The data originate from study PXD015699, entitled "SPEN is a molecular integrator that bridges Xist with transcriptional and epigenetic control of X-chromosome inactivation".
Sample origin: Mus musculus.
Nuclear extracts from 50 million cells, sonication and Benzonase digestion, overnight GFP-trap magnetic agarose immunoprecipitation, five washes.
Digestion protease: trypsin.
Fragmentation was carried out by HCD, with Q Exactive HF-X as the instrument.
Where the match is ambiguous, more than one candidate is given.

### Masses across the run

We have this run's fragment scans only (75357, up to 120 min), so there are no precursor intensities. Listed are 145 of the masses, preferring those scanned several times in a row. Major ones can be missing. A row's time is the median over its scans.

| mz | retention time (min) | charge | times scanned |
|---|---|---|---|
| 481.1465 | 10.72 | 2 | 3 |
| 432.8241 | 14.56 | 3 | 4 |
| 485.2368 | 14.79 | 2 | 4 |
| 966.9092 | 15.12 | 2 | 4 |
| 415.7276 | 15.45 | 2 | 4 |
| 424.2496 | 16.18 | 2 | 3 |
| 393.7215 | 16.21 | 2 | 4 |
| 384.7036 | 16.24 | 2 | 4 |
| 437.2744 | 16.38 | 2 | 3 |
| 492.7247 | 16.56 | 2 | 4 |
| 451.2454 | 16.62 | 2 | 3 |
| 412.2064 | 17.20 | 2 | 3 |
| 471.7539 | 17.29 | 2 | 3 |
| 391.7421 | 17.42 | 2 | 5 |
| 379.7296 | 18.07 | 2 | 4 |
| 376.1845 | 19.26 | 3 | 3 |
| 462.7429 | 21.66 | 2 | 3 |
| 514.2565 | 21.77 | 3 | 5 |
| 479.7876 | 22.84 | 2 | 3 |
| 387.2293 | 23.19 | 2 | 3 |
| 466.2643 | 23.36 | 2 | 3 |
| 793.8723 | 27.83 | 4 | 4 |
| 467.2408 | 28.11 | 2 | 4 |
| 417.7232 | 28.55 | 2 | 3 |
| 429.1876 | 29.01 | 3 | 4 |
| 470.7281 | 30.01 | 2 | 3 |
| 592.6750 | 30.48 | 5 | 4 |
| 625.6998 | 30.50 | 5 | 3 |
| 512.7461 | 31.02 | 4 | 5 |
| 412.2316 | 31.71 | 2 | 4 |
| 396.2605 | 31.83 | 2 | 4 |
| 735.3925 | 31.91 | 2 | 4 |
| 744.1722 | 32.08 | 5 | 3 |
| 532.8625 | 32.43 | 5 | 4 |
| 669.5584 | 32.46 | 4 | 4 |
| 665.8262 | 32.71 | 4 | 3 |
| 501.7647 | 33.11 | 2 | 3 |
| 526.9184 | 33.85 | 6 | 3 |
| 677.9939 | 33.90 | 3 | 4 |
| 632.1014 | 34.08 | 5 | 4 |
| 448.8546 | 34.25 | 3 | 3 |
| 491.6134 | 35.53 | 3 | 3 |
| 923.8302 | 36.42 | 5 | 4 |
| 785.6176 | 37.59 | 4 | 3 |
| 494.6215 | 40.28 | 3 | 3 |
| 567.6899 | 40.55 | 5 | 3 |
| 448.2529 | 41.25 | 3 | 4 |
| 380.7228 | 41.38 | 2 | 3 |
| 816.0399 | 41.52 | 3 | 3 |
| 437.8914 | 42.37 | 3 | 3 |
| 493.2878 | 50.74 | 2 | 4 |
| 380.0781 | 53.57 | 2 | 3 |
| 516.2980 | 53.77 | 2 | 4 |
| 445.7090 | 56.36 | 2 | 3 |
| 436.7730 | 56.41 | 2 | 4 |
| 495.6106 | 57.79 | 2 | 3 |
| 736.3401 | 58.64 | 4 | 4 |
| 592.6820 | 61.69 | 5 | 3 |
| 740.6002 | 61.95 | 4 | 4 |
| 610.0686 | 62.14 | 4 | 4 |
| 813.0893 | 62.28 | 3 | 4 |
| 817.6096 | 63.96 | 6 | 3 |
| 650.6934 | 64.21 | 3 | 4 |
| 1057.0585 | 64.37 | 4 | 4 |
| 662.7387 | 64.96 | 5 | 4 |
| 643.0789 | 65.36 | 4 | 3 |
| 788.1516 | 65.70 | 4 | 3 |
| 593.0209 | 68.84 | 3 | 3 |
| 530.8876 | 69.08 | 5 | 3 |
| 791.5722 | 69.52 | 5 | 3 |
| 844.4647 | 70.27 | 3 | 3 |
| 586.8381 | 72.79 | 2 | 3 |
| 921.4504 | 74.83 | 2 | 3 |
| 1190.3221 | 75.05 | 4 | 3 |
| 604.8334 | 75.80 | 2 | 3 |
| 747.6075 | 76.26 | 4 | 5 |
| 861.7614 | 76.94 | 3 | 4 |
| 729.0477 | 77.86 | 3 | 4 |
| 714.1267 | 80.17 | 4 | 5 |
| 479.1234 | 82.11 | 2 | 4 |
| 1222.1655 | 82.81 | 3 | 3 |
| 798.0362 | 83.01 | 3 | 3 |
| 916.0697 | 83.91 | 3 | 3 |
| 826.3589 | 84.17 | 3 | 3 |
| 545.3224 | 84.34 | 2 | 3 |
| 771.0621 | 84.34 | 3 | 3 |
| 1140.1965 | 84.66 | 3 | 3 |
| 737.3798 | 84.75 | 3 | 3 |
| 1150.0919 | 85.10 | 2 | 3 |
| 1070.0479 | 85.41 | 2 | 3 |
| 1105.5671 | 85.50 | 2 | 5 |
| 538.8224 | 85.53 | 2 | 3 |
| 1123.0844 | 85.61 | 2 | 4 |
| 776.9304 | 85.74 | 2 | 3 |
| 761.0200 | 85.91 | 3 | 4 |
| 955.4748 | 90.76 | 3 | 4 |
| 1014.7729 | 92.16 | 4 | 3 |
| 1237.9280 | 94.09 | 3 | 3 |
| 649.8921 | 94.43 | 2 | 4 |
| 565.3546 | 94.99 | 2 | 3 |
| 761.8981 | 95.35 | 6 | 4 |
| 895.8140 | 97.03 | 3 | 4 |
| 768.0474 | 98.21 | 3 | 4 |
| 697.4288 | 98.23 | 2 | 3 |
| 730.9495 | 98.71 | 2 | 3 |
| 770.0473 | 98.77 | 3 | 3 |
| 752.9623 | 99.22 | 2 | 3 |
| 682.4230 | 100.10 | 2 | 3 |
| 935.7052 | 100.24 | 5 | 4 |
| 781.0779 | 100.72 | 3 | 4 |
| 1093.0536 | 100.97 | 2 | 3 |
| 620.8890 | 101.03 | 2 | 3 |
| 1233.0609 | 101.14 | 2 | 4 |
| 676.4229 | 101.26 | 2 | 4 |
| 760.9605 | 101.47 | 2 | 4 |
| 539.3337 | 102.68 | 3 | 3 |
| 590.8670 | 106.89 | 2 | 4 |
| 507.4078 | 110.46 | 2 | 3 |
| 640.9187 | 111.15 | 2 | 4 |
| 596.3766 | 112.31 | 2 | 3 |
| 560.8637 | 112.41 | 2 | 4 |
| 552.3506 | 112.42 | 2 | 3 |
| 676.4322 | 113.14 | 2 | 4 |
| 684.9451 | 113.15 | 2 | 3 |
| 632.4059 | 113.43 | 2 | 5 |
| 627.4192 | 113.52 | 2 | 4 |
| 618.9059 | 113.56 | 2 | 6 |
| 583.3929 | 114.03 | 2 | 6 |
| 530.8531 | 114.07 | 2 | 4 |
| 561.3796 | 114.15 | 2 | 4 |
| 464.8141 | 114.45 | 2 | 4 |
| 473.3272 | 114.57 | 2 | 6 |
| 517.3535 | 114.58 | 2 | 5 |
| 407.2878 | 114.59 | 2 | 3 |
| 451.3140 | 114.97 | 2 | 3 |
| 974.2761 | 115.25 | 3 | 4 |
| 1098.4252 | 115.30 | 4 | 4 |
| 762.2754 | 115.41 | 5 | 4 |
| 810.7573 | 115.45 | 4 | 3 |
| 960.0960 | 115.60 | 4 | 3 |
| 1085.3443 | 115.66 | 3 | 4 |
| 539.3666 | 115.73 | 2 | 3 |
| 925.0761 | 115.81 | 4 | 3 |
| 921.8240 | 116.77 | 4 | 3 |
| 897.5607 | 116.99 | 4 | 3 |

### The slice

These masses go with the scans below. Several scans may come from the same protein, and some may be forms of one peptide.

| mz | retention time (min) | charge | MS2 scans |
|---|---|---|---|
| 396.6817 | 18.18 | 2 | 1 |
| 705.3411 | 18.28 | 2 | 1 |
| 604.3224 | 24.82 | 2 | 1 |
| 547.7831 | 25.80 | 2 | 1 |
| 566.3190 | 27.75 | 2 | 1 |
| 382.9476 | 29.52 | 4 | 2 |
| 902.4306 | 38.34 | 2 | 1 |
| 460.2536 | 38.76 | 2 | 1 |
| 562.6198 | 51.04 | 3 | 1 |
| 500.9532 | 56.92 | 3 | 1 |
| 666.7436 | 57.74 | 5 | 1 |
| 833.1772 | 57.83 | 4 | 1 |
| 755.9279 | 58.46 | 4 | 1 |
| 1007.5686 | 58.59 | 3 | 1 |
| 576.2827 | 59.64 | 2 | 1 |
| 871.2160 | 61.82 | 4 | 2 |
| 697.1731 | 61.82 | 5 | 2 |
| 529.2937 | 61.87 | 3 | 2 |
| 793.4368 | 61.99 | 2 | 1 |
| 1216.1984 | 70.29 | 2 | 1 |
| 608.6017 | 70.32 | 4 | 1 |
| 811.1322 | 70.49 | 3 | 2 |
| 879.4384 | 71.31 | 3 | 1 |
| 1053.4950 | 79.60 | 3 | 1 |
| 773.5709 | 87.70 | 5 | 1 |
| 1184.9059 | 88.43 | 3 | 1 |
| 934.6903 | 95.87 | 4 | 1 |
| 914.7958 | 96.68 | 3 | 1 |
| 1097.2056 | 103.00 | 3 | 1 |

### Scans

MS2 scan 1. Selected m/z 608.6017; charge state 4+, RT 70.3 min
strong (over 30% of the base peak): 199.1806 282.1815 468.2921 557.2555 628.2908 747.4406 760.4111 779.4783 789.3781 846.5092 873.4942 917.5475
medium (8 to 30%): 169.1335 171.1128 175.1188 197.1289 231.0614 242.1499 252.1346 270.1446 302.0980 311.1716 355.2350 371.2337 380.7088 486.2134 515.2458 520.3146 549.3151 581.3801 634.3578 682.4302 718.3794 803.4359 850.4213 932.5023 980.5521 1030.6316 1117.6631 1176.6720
Peak assignments:
- y1, 175.1188
- internal PAT-H2O, 252.1346
- internal PAT, 270.1446
- internal LPA, 282.1815
- internal PVN, 311.1716
- b7++, 380.7088
- y4, 468.2921
- b5, 549.3151
- y5, 581.3801
- y6, 682.4302
- b7, 760.4111
- y7, 779.4783
- b8, 873.4942
- y9, 980.5521
- y11, 1176.6720
Assignment: LAIHNPNLPATLPVNSPTLPPVR, 99%
Looks chimeric with: VSLAVLNPYIK (2+), giving y4 520.3146, y5 634.3578, y6 747.4406, y7 846.5092, y8 917.5475, y9 1030.6316, y10 1117.6631

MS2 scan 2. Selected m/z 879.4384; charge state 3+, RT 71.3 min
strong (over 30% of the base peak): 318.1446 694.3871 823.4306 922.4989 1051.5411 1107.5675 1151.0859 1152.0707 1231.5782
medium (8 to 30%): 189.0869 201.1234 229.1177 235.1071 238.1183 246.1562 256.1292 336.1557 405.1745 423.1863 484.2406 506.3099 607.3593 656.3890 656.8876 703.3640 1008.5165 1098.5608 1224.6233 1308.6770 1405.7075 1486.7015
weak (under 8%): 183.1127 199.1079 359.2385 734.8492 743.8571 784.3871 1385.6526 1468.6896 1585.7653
Peak assignments:
- internal TV-H2O, 183.1127
- b2, 189.0869
- internal PT, 199.1079
- internal TV, 201.1234
- internal VE, 229.1177
- internal FS, 235.1071
- internal PGT-H2O, 238.1183
- y2, 246.1562
- internal PGT, 256.1292
- b3-H2O, 318.1446
- b3, 336.1557
- y3, 359.2385
- b4-H2O, 405.1745
- b4, 423.1863
- internal PGTVE, 484.2406
- y4, 506.3099
- y5, 607.3593
- y6, 694.3871
- y13++, 703.3640
- b14-H2O++, 734.8492
- b14++, 743.8571
- b15-H2O++, 784.3871
- y7, 823.4306
- y8, 922.4989
- y18++, 1008.5165
- y9, 1051.5411
- y20-H2O++, 1098.5608
- y20++, 1107.5675
- y21++, 1151.0859
- y22++, 1224.6233
- b11, 1231.5782
- y12, 1308.6770
- b13, 1385.6526
- b14-H2O, 1468.6896
- b14, 1486.7015
- b15, 1585.7653
Assignment: STFSPTPRPEMPGTVEVESTFLAR, 99%

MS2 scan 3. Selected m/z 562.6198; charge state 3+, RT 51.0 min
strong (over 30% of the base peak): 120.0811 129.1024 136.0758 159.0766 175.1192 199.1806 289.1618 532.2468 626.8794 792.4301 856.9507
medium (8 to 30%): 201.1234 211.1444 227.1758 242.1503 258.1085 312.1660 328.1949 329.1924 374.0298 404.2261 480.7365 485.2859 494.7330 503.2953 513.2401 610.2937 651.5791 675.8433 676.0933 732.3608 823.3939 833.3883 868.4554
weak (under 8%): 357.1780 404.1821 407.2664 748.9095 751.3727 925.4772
Peak assignments:
- y1, 175.1192
- a2, 199.1806
- b2, 227.1758
- y2, 289.1618
- internal LQD, 357.1780
- y3, 404.1821
- y4, 532.2468
- y6, 732.3608
Assignment: LLLQDQENSLQDNR, 90%

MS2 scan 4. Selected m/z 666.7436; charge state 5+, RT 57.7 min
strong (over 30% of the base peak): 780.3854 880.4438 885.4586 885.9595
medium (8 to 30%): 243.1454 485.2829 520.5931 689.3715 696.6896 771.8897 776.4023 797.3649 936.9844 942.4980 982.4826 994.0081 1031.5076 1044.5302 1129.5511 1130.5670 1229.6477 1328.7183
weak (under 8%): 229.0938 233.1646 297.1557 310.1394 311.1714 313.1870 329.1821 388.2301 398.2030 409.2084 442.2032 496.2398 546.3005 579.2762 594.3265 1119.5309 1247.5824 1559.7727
Peak assignments:
- internal NK, 243.1454
- internal PPD, 310.1394
- internal LTN-H2O, 311.1714
- internal PSK, 313.1870
- internal LTN, 329.1821
- internal PPDV, 409.2084
- internal PPDVS, 496.2398
- y13+++, 520.5931
- y4, 546.3005
- b6, 594.3265
- y18+++, 696.6896
- y13++, 780.3854
- y15++, 880.4438
- b17++, 885.9595
- y16++, 936.9844
- b10, 982.4826
- y17++, 994.0081
- y18++, 1044.5302
- y9, 1119.5309
- b11, 1129.5511
- y10, 1247.5824
- y13, 1559.7727
Assignment: GKPPDVSTEAFLTNLSIPSKQEESVENKER, 90%

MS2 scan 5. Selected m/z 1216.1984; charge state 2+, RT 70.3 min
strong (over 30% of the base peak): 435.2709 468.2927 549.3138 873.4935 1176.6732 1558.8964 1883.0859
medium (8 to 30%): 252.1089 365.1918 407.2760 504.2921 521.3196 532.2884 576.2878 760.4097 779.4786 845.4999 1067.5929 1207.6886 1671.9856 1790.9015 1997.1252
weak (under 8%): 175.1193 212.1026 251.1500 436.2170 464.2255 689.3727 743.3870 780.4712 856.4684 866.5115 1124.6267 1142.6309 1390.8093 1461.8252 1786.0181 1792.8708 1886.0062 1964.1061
Same neutral mass as scan 1, in a different charge state and at about the same time. Recurring here: scan 1's b5, b7, b8, y1, y4, y7 and y11.
Peak assignments:
- y1, 175.1193
- internal NP, 212.1026
- internal IH, 251.1500
- internal HN, 252.1089
- internal IHN, 365.1918
- a4, 407.2760
- b4, 435.2709
- y4, 468.2927
- a5, 521.3196
- b5-NH3, 532.2884
- b5, 549.3138
- b7-NH3, 743.3870
- b7, 760.4097
- y7, 779.4786
- a8, 845.4999
- b8-NH3, 856.4684
- y8, 866.5115
- b8, 873.4935
- y20++, 1067.5929
- b11-H2O, 1124.6267
- b11, 1142.6309
- y11, 1176.6732
- parent-NH3++, 1207.6886
- y13, 1390.8093
- y15, 1558.8964
- y16, 1671.9856
- y17, 1786.0181
- y18, 1883.0859
- b19, 1964.1061
- y19, 1997.1252
Assignment: LAIHNPNLPATLPVNSPTLPPVR, 99%

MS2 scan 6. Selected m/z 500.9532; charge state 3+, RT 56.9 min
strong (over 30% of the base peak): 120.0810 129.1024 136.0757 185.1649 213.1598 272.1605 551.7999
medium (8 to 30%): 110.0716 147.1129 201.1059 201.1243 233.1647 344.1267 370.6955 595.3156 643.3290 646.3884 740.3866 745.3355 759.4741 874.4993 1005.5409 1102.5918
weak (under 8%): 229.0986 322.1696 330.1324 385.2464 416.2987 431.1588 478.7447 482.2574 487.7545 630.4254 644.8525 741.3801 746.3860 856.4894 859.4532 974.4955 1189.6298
Peak assignments:
- y1-H2O, 129.1024
- y1, 147.1129
- a2, 185.1649
- internal PM-CO, 201.1059
- b2, 213.1598
- internal PM, 229.0986
- internal PMD, 344.1267
- y3, 416.2987
- internal SPMD, 431.1588
- y9++, 551.7999
- y10++, 595.3156
- y11++, 644.8525
- y5, 646.3884
- y6, 759.4741
- y7-H2O, 856.4894
- y7, 874.4993
- y8, 1005.5409
- y9, 1102.5918
- y10, 1189.6298
Assignment: VIVSPMDLETIRK, 99%

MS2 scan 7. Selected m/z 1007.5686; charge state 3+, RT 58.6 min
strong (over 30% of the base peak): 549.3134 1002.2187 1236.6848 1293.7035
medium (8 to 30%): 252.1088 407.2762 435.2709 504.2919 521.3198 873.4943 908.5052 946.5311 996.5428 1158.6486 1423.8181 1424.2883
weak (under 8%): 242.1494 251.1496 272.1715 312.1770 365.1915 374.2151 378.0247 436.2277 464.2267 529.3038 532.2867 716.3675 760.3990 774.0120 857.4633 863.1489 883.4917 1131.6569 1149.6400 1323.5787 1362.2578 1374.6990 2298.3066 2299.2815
Relative to scan 5, the neutral mass is about 589.30 Da heavier. Recurring here: scan 5's b4, b5, b7 and b8. Shifted by that mass, divided by the ion's charge: that scan's y20++ to 1362.2578 (y24++ here).
Peak assignments:
- internal IH, 251.1496
- internal HN, 252.1088
- internal IHN, 365.1915
- a4, 407.2762
- b4, 435.2709
- internal AIHN, 436.2277
- a5, 521.3198
- y8++, 529.3038
- b5-NH3, 532.2867
- b5, 549.3134
- b7, 760.3990
- b8, 873.4943
- y15++, 883.4917
- y22++, 1236.6848
- y23++, 1293.7035
- y24++, 1362.2578
- b26++, 1423.8181
Assignment: LAIHNPNLPATLPVNSPTLPPVRYNRR, 90%

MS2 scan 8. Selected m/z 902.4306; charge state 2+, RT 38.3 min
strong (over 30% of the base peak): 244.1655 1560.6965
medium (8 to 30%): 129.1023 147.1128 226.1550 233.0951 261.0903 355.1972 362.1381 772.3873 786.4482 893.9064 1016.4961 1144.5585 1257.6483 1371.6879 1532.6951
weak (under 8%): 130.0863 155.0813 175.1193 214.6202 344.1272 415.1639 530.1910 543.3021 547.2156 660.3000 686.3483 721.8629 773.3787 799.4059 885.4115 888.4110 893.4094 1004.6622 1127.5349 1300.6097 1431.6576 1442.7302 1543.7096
Peak assignments:
- y1-H2O, 129.1023
- y1-NH3, 130.0863
- y1, 147.1128
- y2-H2O, 226.1550
- a2, 233.0951
- y2, 244.1655
- b2, 261.0903
- b3-H2O, 344.1272
- y3-H2O, 355.1972
- b3, 362.1381
- b4-H2O, 415.1639
- b5-NH3, 530.1910
- b5, 547.2156
- b6, 660.3000
- y12++, 686.3483
- y13++, 721.8629
- y14++, 772.3873
- y7, 786.4482
- parent-NH3++, 893.9064
- y9, 1016.4961
- y10-NH3, 1127.5349
- y10, 1144.5585
- y11, 1257.6483
- y12, 1371.6879
- b13, 1431.6576
- y13, 1442.7302
- a14, 1532.6951
- b14, 1560.6965
Assignment: METANLQDDRSGLEPK, 99%

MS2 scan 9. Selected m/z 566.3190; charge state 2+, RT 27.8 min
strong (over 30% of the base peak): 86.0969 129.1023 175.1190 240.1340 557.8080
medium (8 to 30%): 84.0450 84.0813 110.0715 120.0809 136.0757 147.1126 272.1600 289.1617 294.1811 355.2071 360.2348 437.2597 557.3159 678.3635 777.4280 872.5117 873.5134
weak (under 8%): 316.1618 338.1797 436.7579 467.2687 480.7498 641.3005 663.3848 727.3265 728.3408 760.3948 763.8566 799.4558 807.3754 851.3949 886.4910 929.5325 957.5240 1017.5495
Peak assignments:
- imm L/I, 86.0969
- y1, 175.1190
- y3-NH3, 316.1618
- b3-NH3, 338.1797
- b3, 355.2071
- y8++, 467.2687
- parent-H2O++, 557.3159
- parent-NH3++, 557.8080
- y6, 678.3635
- y7-NH3, 760.3948
- y7, 777.4280
- b7, 799.4558
- b8, 886.4910
- a9, 929.5325
- b9, 957.5240
- y9-NH3, 1017.5495
Assignment: PTRVLTMSAR, 99%

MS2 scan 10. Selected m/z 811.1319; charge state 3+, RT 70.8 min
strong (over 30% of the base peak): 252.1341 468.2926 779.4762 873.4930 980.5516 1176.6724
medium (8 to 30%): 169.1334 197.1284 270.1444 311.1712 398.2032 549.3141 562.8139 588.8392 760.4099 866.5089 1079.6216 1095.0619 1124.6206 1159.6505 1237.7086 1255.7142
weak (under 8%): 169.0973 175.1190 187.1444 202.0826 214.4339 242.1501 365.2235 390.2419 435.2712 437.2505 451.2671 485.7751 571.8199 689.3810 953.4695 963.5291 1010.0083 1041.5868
The same neutral mass as scan 1, in a different charge state. Shared peaks include that scan's b5, b7, b8, y1, y4, y7, y9 and y11.
Peak assignments:
- internal PA, 169.0973
- internal PV-CO, 169.1334
- y1, 175.1190
- internal PV, 197.1284
- internal NS, 202.0826
- internal PAT-H2O, 252.1341
- internal PAT, 270.1444
- internal PVN, 311.1712
- y7++, 390.2419
- internal PVNS, 398.2032
- b4, 435.2712
- b8++, 437.2505
- y4-NH3, 451.2671
- y4, 468.2926
- b9++, 485.7751
- b5, 549.3141
- b11-H2O++, 562.8139
- b11++, 571.8199
- y11++, 588.8392
- b7, 760.4099
- y7, 779.4762
- y8, 866.5089
- b8, 873.4930
- y9-NH3, 963.5291
- y9, 980.5516
- b10, 1041.5868
- y10, 1079.6216
- b11-H2O, 1124.6206
- y22++, 1159.6505
- y11, 1176.6724
- b12-H2O, 1237.7086
- b12, 1255.7142
Assignment: LAIHNPNLPATLPVNSPTLPPVR, 99%

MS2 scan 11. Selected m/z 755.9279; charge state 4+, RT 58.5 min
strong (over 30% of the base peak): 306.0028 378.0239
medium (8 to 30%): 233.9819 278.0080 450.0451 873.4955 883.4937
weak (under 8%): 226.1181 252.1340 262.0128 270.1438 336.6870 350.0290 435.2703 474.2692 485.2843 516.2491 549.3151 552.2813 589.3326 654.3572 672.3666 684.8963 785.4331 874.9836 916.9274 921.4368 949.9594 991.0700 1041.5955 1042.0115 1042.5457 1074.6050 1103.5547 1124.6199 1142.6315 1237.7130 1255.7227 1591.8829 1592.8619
The same neutral mass as scan 7, at another charge and at about the same time. Shared peaks include that scan's b4, b5, b8 and y15++.
Peak assignments:
- internal PAT-H2O, 252.1340
- internal PAT, 270.1438
- b4, 435.2703
- b5, 549.3151
- y15+++, 589.3326
- y11++, 684.8963
- y13++, 785.4331
- b8, 873.4955
- y15-NH3++, 874.9836
- y15++, 883.4937
- y19++, 1074.6050
- b11-H2O, 1124.6199
- b11, 1142.6315
- b12-H2O, 1237.7130
- b12, 1255.7227
Assignment: LAIHNPNLPATLPVNSPTLPPVRYNRR, 90%

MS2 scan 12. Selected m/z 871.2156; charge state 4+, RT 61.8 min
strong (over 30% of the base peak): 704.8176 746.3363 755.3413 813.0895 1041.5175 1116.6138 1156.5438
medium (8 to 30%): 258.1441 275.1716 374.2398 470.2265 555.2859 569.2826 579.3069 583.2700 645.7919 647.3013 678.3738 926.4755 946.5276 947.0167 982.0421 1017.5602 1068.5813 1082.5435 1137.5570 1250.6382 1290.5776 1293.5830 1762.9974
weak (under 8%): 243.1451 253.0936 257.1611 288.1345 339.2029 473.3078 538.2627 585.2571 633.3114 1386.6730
Peak assignments:
- b2, 243.1451
- internal QPL, 339.2029
- internal PTAAE, 470.2265
- b5-NH3, 538.2627
- b5, 555.2859
- b10++, 569.2826
- y16++, 946.5276
- y17++, 982.0421
- y18++, 1017.5602
- y20++, 1116.6138
- b10, 1137.5570
- b11, 1250.6382
- y15, 1762.9974
Assignment: NKPSQPLQEDLPTAAEPLMEVTKQEPPKPLR, 90%

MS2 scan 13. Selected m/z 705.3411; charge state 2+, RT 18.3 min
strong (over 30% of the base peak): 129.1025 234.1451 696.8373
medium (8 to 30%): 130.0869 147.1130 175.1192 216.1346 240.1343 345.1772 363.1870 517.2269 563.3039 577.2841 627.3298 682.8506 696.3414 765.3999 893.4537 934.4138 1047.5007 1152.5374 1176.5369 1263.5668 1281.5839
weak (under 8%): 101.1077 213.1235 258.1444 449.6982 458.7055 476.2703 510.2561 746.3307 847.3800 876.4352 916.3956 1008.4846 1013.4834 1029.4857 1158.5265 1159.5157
Peak assignments:
- a1, 101.1077
- y1-H2O, 129.1025
- y1-NH3, 130.0869
- y1, 147.1130
- y2-H2O, 216.1346
- y2, 234.1451
- b2-H2O, 240.1343
- b2, 258.1444
- y3-H2O, 345.1772
- y3, 363.1870
- b9-H2O++, 458.7055
- y4, 476.2703
- b5, 517.2269
- y5, 563.3039
- parent-H2O++, 696.3414
- parent-H2O++ iso1, 696.8373
- b7, 746.3307
- y7, 765.3999
- b8, 847.3800
- y8-NH3, 876.4352
- y8, 893.4537
- b9-H2O, 916.3956
- b9, 934.4138
- y9, 1008.4846
- b10-H2O, 1029.4857
- b10, 1047.5007
- y11, 1152.5374
- b11-H2O, 1158.5265
- b11-NH3, 1159.5157
- b11, 1176.5369
- b12, 1263.5668
- y12, 1281.5839
Assignment: KEGSDQTTSIESK, 99%

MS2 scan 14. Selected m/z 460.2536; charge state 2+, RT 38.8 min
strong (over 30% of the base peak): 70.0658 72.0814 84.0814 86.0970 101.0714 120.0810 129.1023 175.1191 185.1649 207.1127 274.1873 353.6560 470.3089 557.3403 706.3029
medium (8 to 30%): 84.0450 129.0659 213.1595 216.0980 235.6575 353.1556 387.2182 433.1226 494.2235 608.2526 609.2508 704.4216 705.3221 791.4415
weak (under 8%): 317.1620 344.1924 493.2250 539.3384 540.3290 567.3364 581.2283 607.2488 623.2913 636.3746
Peak assignments:
- imm P, 70.0658
- imm V, 72.0814
- a2, 101.0714
- imm F, 120.0810
- b2, 129.0659
- y1, 175.1191
- b3, 216.0980
- y4++, 235.6575
- y2, 274.1873
- y6-NH3++, 344.1924
- y7-H2O++, 387.2182
- y4, 470.3089
- y5, 557.3403
- y7, 791.4415
Assignment: GASFSPVVR, 99%

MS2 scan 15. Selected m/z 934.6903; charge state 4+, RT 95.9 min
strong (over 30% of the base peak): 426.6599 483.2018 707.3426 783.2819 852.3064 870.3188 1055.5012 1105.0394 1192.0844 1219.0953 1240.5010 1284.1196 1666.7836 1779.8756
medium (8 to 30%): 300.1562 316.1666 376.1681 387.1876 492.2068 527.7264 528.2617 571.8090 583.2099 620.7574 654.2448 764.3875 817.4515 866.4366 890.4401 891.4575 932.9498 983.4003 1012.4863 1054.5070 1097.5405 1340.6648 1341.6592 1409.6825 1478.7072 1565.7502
Peak assignments:
- internal LAD, 300.1562
- internal EEK, 387.1876
- b8-H2O++, 426.6599
- b9-H2O++, 483.2018
- b9++, 492.2068
- b10++, 527.7264
- b5, 583.2099
- b12++, 620.7574
- b6, 654.2448
- b7, 783.2819
- b8-H2O, 852.3064
- b8, 870.3188
- y15++, 890.4401
- b9, 983.4003
- y18++, 1054.5070
- y19++, 1105.0394
- y21++, 1192.0844
- b12, 1240.5010
- y23++, 1284.1196
- y24++, 1341.6592
- y12, 1478.7072
- y13, 1565.7502
- y14, 1666.7836
- y15, 1779.8756
Assignment: HSDNEAESLADALSSTTNILTSDLFEEEKQESPK, 90%

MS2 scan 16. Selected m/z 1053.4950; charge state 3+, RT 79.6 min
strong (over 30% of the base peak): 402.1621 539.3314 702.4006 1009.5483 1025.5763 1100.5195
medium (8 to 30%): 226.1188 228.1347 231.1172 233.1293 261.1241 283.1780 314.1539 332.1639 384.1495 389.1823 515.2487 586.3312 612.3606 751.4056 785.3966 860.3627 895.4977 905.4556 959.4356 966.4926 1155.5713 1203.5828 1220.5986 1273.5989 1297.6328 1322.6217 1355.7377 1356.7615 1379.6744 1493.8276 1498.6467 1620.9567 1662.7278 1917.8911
Peak assignments: none
Assignment: unassigned

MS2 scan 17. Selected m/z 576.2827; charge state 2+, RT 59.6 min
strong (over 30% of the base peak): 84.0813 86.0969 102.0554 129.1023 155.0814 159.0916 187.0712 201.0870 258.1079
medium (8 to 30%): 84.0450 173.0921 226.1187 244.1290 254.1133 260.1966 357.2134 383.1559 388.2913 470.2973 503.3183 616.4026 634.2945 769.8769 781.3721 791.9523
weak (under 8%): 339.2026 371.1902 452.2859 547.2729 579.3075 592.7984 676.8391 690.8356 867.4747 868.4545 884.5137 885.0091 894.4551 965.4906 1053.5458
Peak assignments:
- imm K-NH3, 84.0813
- imm L/I, 86.0969
- y1-H2O, 129.1023
- b2, 187.0712
- b3, 258.1079
- y2, 260.1966
- y3-H2O, 357.2134
- b4, 371.1902
- y5, 547.2729
- y7, 781.3721
- y8, 894.4551
- y9, 965.4906
Assignment: DAALFSGDDLK, 99%

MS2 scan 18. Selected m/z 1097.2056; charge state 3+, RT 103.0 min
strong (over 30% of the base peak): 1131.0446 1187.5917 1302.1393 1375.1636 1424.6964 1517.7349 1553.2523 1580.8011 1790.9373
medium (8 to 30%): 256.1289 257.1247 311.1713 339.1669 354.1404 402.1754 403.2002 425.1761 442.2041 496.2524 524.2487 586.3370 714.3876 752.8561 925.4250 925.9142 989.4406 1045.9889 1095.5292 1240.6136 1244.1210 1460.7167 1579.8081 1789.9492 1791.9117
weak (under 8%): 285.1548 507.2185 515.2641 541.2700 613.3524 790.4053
Peak assignments:
- b3, 257.1247
- internal NAV, 285.1548
- b4-NH3, 354.1404
- b5-NH3, 425.1761
- b5, 442.2041
- b6-NH3, 524.2487
- b6, 541.2700
- y13++, 752.8561
- y16++, 925.4250
- y17++, 989.4406
- y18++, 1045.9889
- y19++, 1095.5292
- y20++, 1131.0446
- y21++, 1187.5917
- y22++, 1244.1210
- y24++, 1375.1636
- y25++, 1424.6964
Assignment: GQANAVFDILAVLQSEEPEEIEEGVRTCSR, 90%

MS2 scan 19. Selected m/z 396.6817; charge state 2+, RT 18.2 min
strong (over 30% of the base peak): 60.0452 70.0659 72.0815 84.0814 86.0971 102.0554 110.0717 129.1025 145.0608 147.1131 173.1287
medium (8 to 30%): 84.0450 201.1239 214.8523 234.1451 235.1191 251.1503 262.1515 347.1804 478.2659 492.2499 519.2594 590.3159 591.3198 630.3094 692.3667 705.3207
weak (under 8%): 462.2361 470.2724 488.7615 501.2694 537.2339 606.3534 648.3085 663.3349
Peak assignments:
- a1, 60.0452
- imm P, 70.0659
- imm E-H2O, 84.0450
- imm K-NH3, 84.0814
- imm E, 102.0554
- y1-H2O, 129.1025
- b2, 145.0608
- y1, 147.1131
- y2, 234.1451
- y4, 462.2361
- y5, 519.2594
- y6, 648.3085
- y7, 705.3207
Assignment: SGEGPMSK, 99%

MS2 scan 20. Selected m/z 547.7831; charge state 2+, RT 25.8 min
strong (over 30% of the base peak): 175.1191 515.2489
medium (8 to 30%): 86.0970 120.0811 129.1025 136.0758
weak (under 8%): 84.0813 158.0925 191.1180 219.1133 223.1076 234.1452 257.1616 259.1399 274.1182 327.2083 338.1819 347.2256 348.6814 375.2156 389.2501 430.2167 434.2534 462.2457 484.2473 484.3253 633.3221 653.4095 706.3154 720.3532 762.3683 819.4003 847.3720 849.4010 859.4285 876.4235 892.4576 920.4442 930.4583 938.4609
Peak assignments:
- imm L/I, 86.0970
- imm F, 120.0811
- y1-NH3, 158.0925
- y1, 175.1191
- a2, 191.1180
- b2, 219.1133
- y2-NH3, 259.1399
- b3, 375.2156
- y3, 389.2501
- y7-NH3++, 430.2167
- a4, 434.2534
- b4, 462.2457
- y5, 633.3221
- b6, 706.3154
- y6, 720.3532
- b7, 819.4003
- y7-NH3, 859.4285
- a8, 892.4576
- b8, 920.4442
- y8-NH3, 930.4583
Assignment: FARSDELTR, 99%

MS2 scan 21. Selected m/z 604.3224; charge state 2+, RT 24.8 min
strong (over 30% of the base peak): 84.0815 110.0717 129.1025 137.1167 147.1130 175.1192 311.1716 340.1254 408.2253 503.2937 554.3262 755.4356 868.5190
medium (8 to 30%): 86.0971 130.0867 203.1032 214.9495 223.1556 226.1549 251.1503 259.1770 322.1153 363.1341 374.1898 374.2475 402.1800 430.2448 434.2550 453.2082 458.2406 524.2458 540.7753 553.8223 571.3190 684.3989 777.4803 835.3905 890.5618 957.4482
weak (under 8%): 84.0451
Peak assignments:
- imm K-NH3, 84.0815
- imm L/I, 86.0971
- imm H, 110.0717
- y1, 175.1192
- internal HL-CO, 223.1556
- internal HL, 251.1503
- b3-H2O, 322.1153
- b3, 340.1254
- y3, 434.2550
- b4, 453.2082
- y8++, 503.2937
- b5, 524.2458
- y4, 571.3190
- y5, 684.3989
- y6, 755.4356
- y7, 868.5190
Assignment: SDHLALHMKR, 99%

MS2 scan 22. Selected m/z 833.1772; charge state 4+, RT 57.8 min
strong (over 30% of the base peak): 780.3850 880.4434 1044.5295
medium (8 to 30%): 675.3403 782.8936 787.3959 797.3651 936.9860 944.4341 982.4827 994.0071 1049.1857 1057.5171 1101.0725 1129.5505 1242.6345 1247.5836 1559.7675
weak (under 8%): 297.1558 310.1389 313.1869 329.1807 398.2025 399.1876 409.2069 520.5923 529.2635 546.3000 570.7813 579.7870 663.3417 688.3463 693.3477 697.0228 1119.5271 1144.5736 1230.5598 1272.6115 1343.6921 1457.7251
The same neutral mass as scan 4, in a different charge state and at about the same time. Recurring here: scan 4's y10, y13, y13++, y13+++, y15++, y16++, y17++ and y18++.
Peak assignments:
- internal PPD, 310.1389
- internal PSK, 313.1869
- internal LTN, 329.1807
- internal PDVS, 399.1876
- internal PPDV, 409.2069
- y13+++, 520.5923
- y4, 546.3000
- b7-H2O, 663.3417
- y5, 675.3403
- y11++, 688.3463
- y13++, 780.3850
- y15++, 880.4434
- y16++, 936.9860
- b10, 982.4827
- y17++, 994.0071
- y18++, 1044.5295
- y19++, 1101.0725
- y9, 1119.5271
- b11, 1129.5505
- y10-NH3, 1230.5598
- b12, 1242.6345
- y10, 1247.5836
- b13, 1343.6921
- b14, 1457.7251
- y13, 1559.7675
Assignment: GKPPDVSTEAFLTNLSIPSKQEESVENKER, 90%

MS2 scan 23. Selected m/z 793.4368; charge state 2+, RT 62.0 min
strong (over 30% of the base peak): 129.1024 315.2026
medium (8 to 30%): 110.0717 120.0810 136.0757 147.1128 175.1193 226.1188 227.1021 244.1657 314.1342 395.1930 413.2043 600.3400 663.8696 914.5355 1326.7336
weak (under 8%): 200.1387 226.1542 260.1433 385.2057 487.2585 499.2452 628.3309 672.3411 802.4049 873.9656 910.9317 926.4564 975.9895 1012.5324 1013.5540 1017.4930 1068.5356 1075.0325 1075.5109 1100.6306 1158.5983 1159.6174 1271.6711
Peak assignments:
- imm F, 120.0810
- y1-H2O, 129.1024
- y1, 147.1128
- y2-H2O, 200.1387
- b2, 260.1433
- internal PES, 314.1342
- y3, 315.2026
- internal PESV, 413.2043
- internal PLEF, 487.2585
- internal PLEFI, 600.3400
- y12++, 663.8696
- b6, 672.3411
- y8, 914.5355
- y10, 1100.6306
- b10, 1158.5983
- b11, 1271.6711
- y12, 1326.7336
Assignment: KMPESVPLEFIPAK, 99%

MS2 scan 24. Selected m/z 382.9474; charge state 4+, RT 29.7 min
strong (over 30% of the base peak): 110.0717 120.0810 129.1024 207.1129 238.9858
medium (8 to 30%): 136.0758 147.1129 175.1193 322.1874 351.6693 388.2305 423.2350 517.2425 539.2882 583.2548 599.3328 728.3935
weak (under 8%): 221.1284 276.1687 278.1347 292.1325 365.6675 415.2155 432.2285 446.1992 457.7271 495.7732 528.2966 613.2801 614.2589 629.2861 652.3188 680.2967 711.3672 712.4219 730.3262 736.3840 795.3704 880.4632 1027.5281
Peak assignments:
- imm H, 110.0717
- imm F, 120.0810
- y1-H2O, 129.1024
- y1, 147.1129
- a2, 207.1129
- internal HLA, 322.1874
- y3, 415.2155
- y11+++, 432.2285
- internal SRSD, 446.1992
- y4, 528.2966
- y5, 599.3328
- b6, 680.2967
- y6, 712.4219
Assignment: SFSRSDHLALHMK, 99%

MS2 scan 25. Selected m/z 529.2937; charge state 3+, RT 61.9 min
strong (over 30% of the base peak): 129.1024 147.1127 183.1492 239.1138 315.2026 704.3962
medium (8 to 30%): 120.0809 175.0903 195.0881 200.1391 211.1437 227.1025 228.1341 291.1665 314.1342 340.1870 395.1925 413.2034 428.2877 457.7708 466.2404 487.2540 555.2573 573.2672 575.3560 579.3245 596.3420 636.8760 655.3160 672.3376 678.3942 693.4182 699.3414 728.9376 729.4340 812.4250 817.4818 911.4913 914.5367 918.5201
Same neutral mass as scan 23, at another charge and at about the same time. Recurring here: that scan's b6, y1, y3 and y8.
Peak assignments:
- imm F, 120.0809
- y1-H2O, 129.1024
- y1, 147.1127
- y2-H2O, 200.1391
- internal PES, 314.1342
- y3, 315.2026
- internal PLE, 340.1870
- internal PESV, 413.2034
- y4, 428.2877
- y8++, 457.7708
- internal PLEF, 487.2540
- b5-H2O, 555.2573
- b5, 573.2672
- y5, 575.3560
- b6-NH3, 655.3160
- b6, 672.3376
- y6, 704.3962
- y7, 817.4818
- y8, 914.5367
Assignment: KMPESVPLEFIPAK, 99%

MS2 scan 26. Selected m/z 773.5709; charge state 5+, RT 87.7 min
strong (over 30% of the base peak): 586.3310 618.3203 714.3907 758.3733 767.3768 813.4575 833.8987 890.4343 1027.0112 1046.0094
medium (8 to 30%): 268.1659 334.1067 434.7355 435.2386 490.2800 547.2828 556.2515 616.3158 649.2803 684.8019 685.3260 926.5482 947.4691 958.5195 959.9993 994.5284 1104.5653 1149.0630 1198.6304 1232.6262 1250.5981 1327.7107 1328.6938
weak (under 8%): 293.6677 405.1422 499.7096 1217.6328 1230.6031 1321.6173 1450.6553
Against scan 15, this peptide measures about 128.09 Da heavier. Shared peaks include scan 15's y15++. Moved by the same mass, divided by the ion's charge: that scan's b9++ to 556.2515 (b10++ here), b12++ to 684.8019 (b13++ here).
Peak assignments:
- b9++, 499.7096
- b10++, 556.2515
- b12++, 649.2803
- b13++, 684.8019
- y14++, 833.8987
- y15++, 890.4343
- y18-NH3++, 1046.0094
- y10, 1250.5981
Assignment: KHSDNEAESLADALSSTTNILTSDLFEEEKQESPK, 60%

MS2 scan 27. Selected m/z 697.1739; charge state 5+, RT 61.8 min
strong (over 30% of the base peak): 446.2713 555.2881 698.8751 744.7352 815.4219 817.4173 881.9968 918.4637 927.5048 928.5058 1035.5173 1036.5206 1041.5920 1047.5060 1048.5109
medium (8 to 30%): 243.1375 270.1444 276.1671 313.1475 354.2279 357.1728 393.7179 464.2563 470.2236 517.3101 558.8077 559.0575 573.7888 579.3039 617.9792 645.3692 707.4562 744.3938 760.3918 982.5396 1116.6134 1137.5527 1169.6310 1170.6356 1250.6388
The same neutral mass as scan 12, at another charge and at about the same time. Shared peaks include that scan's b5, b10, b11 and y20++.
Peak assignments:
- internal PTA, 270.1444
- y6++, 354.2279
- internal PTAAE, 470.2236
- b5, 555.2881
- y6, 707.4562
- y20+++, 744.7352
- b14++, 760.3918
- y15++, 881.9968
- y20++, 1116.6134
- b10, 1137.5527
- b11, 1250.6388
Assignment: NKPSQPLQEDLPTAAEPLMEVTKQEPPKPLR, 60%

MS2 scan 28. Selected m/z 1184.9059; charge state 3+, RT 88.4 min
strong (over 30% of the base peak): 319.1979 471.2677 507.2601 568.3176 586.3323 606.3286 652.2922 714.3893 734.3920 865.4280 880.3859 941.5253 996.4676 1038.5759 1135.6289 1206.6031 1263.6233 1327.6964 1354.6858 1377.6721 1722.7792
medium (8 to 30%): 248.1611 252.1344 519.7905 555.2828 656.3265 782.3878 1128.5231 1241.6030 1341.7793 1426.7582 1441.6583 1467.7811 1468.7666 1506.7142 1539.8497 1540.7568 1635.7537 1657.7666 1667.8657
Peak assignments:
- y2, 248.1611
- y3, 319.1979
- y5, 507.2601
- b5, 555.2828
- y6, 606.3286
- b6, 656.3265
- y7, 734.3920
- y8, 865.4280
- y9, 996.4676
- b11, 1128.5231
- y11, 1206.6031
- b12, 1241.6030
- y12, 1263.6233
- b13, 1354.6858
- y13, 1377.6721
- b14, 1467.7811
- y14, 1506.7142
- y15, 1635.7537
- b16, 1667.8657
- y16, 1722.7792
Assignment: TPQDLTGKDGDLILAEYSEENGPLMMQVGMATK, 99%

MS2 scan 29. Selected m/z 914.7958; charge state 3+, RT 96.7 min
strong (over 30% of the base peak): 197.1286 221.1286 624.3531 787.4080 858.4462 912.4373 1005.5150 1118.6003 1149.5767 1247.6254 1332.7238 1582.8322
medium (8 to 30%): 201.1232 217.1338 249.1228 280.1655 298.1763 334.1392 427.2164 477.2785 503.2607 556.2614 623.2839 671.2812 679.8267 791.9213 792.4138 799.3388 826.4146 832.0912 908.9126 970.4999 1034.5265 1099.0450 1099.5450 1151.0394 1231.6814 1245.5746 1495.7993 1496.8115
Peak assignments:
- internal PV, 197.1286
- internal VT, 201.1232
- a2, 221.1286
- b2, 249.1228
- internal TPV-H2O, 280.1655
- internal TPV, 298.1763
- internal PVTE, 427.2164
- y4, 477.2785
- y8++, 503.2607
- internal PVTEE, 556.2614
- y5, 624.3531
- y6, 787.4080
- y13++, 791.9213
- y21+++, 832.0912
- y7, 858.4462
- y8, 1005.5150
- y17++, 1034.5265
- y18++, 1099.0450
- y18++ iso1, 1099.5450
- y9, 1118.6003
- y19++, 1149.5767
- y10, 1231.6814
- y21++, 1247.6254
- y11, 1332.7238
- y12, 1495.7993
- y12 iso1, 1496.8115
- y13, 1582.8322
Assignment: FTPVTEEDQISYTLLFAYFSSRK, 99%

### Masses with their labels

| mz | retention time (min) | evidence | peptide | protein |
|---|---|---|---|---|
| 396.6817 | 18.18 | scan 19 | SGEGPMSK | Taf1 |
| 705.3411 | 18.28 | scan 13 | KEGSDQTTSIESK | Phf3 |
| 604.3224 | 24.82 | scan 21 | SDHLALHMKR | Klf5 (or a close relative) |
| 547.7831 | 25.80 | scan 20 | FARSDELTR | Klf5 (or a close relative) |
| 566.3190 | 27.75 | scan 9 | PTRVLTMSAR | Klf5 |
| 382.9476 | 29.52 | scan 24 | SFSRSDHLALHMK | Klf5 |
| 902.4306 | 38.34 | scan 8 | METANLQDDRSGLEPK | Phf3 |
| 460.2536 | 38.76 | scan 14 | GASFSPVVR | Zdbf2 |
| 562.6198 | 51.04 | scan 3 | LLLQDQENSLQDNR | Phf3 |
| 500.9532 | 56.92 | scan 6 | VIVSPMDLETIRK | Taf1 |
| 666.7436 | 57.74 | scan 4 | GKPPDVSTEAFLTNLSIPSKQEESVENKER | Phf3 |
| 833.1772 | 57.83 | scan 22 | GKPPDVSTEAFLTNLSIPSKQEESVENKER | Phf3 |
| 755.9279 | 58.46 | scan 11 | LAIHNPNLPATLPVNSPTLPPVRYNRR | Klf5 |
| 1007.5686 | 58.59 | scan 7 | LAIHNPNLPATLPVNSPTLPPVRYNRR | Klf5 |
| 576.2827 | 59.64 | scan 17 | DAALFSGDDLK | Klf5 |
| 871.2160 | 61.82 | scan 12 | NKPSQPLQEDLPTAAEPLMEVTKQEPPKPLR | Phf3 |
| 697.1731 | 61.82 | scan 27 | NKPSQPLQEDLPTAAEPLMEVTKQEPPKPLR (uncertain) | Phf3, if the peptide is right |
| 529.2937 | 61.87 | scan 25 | KMPESVPLEFIPAK | Noc4l |
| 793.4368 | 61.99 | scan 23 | KMPESVPLEFIPAK | Noc4l |
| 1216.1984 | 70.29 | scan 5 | LAIHNPNLPATLPVNSPTLPPVR | Klf5 |
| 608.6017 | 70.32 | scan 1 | LAIHNPNLPATLPVNSPTLPPVR | Klf5 |
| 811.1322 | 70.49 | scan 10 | LAIHNPNLPATLPVNSPTLPPVR | Klf5 |
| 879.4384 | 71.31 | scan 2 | STFSPTPRPEMPGTVEVESTFLAR | Phf3 |
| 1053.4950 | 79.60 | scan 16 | unassigned | - |
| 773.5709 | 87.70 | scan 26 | KHSDNEAESLADALSSTTNILTSDLFEEEKQESPK (uncertain) | Phf3, if the peptide is right |
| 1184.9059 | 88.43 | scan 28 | TPQDLTGKDGDLILAEYSEENGPLMMQVGMATK | Taf1 |
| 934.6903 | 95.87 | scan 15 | HSDNEAESLADALSSTTNILTSDLFEEEKQESPK | Phf3 |
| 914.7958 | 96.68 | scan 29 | FTPVTEEDQISYTLLFAYFSSRK | Phf3 |
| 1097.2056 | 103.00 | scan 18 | GQANAVFDILAVLQSEEPEEIEEGVRTCSR | Noc4l |

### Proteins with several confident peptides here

- Scans 1, 5, 7, 9, 10, 11, 17, 20, 21 and 24: 7 peptides of Krueppel-like factor 5 (Klf5, Q9Z0Z7). These scans cover residues 2-11, 42-52, 325-351, 403-411 and 430-443 of its 446 residues. 2 of the peptides could also come from a close relative.
- Scans 2, 3, 4, 8, 12, 13, 15, 22 and 29: 8 peptides of PHD finger protein 3 (Phf3, B2RQG2). These scans cover residues 447-462, 677-689, 1126-1183, 1253-1275, 1389-1419, 1540-1569 and 1574-1587 of its 2025 residues. Scans 26 and 27 may belong here too.
- Scans 6, 19 and 28: 3 peptides of Transcription initiation factor TFIID subunit 1 (Taf1, Q80UV9). These scans cover residues 688-720, 1060-1067 and 1564-1576 of its 1891 residues.
- Scans 18, 23 and 25: 2 peptides of Nucleolar complex protein 4 homolog (Noc4l, Q8BHY2). These scans cover residues 26-55 and 486-499 of its 516 residues.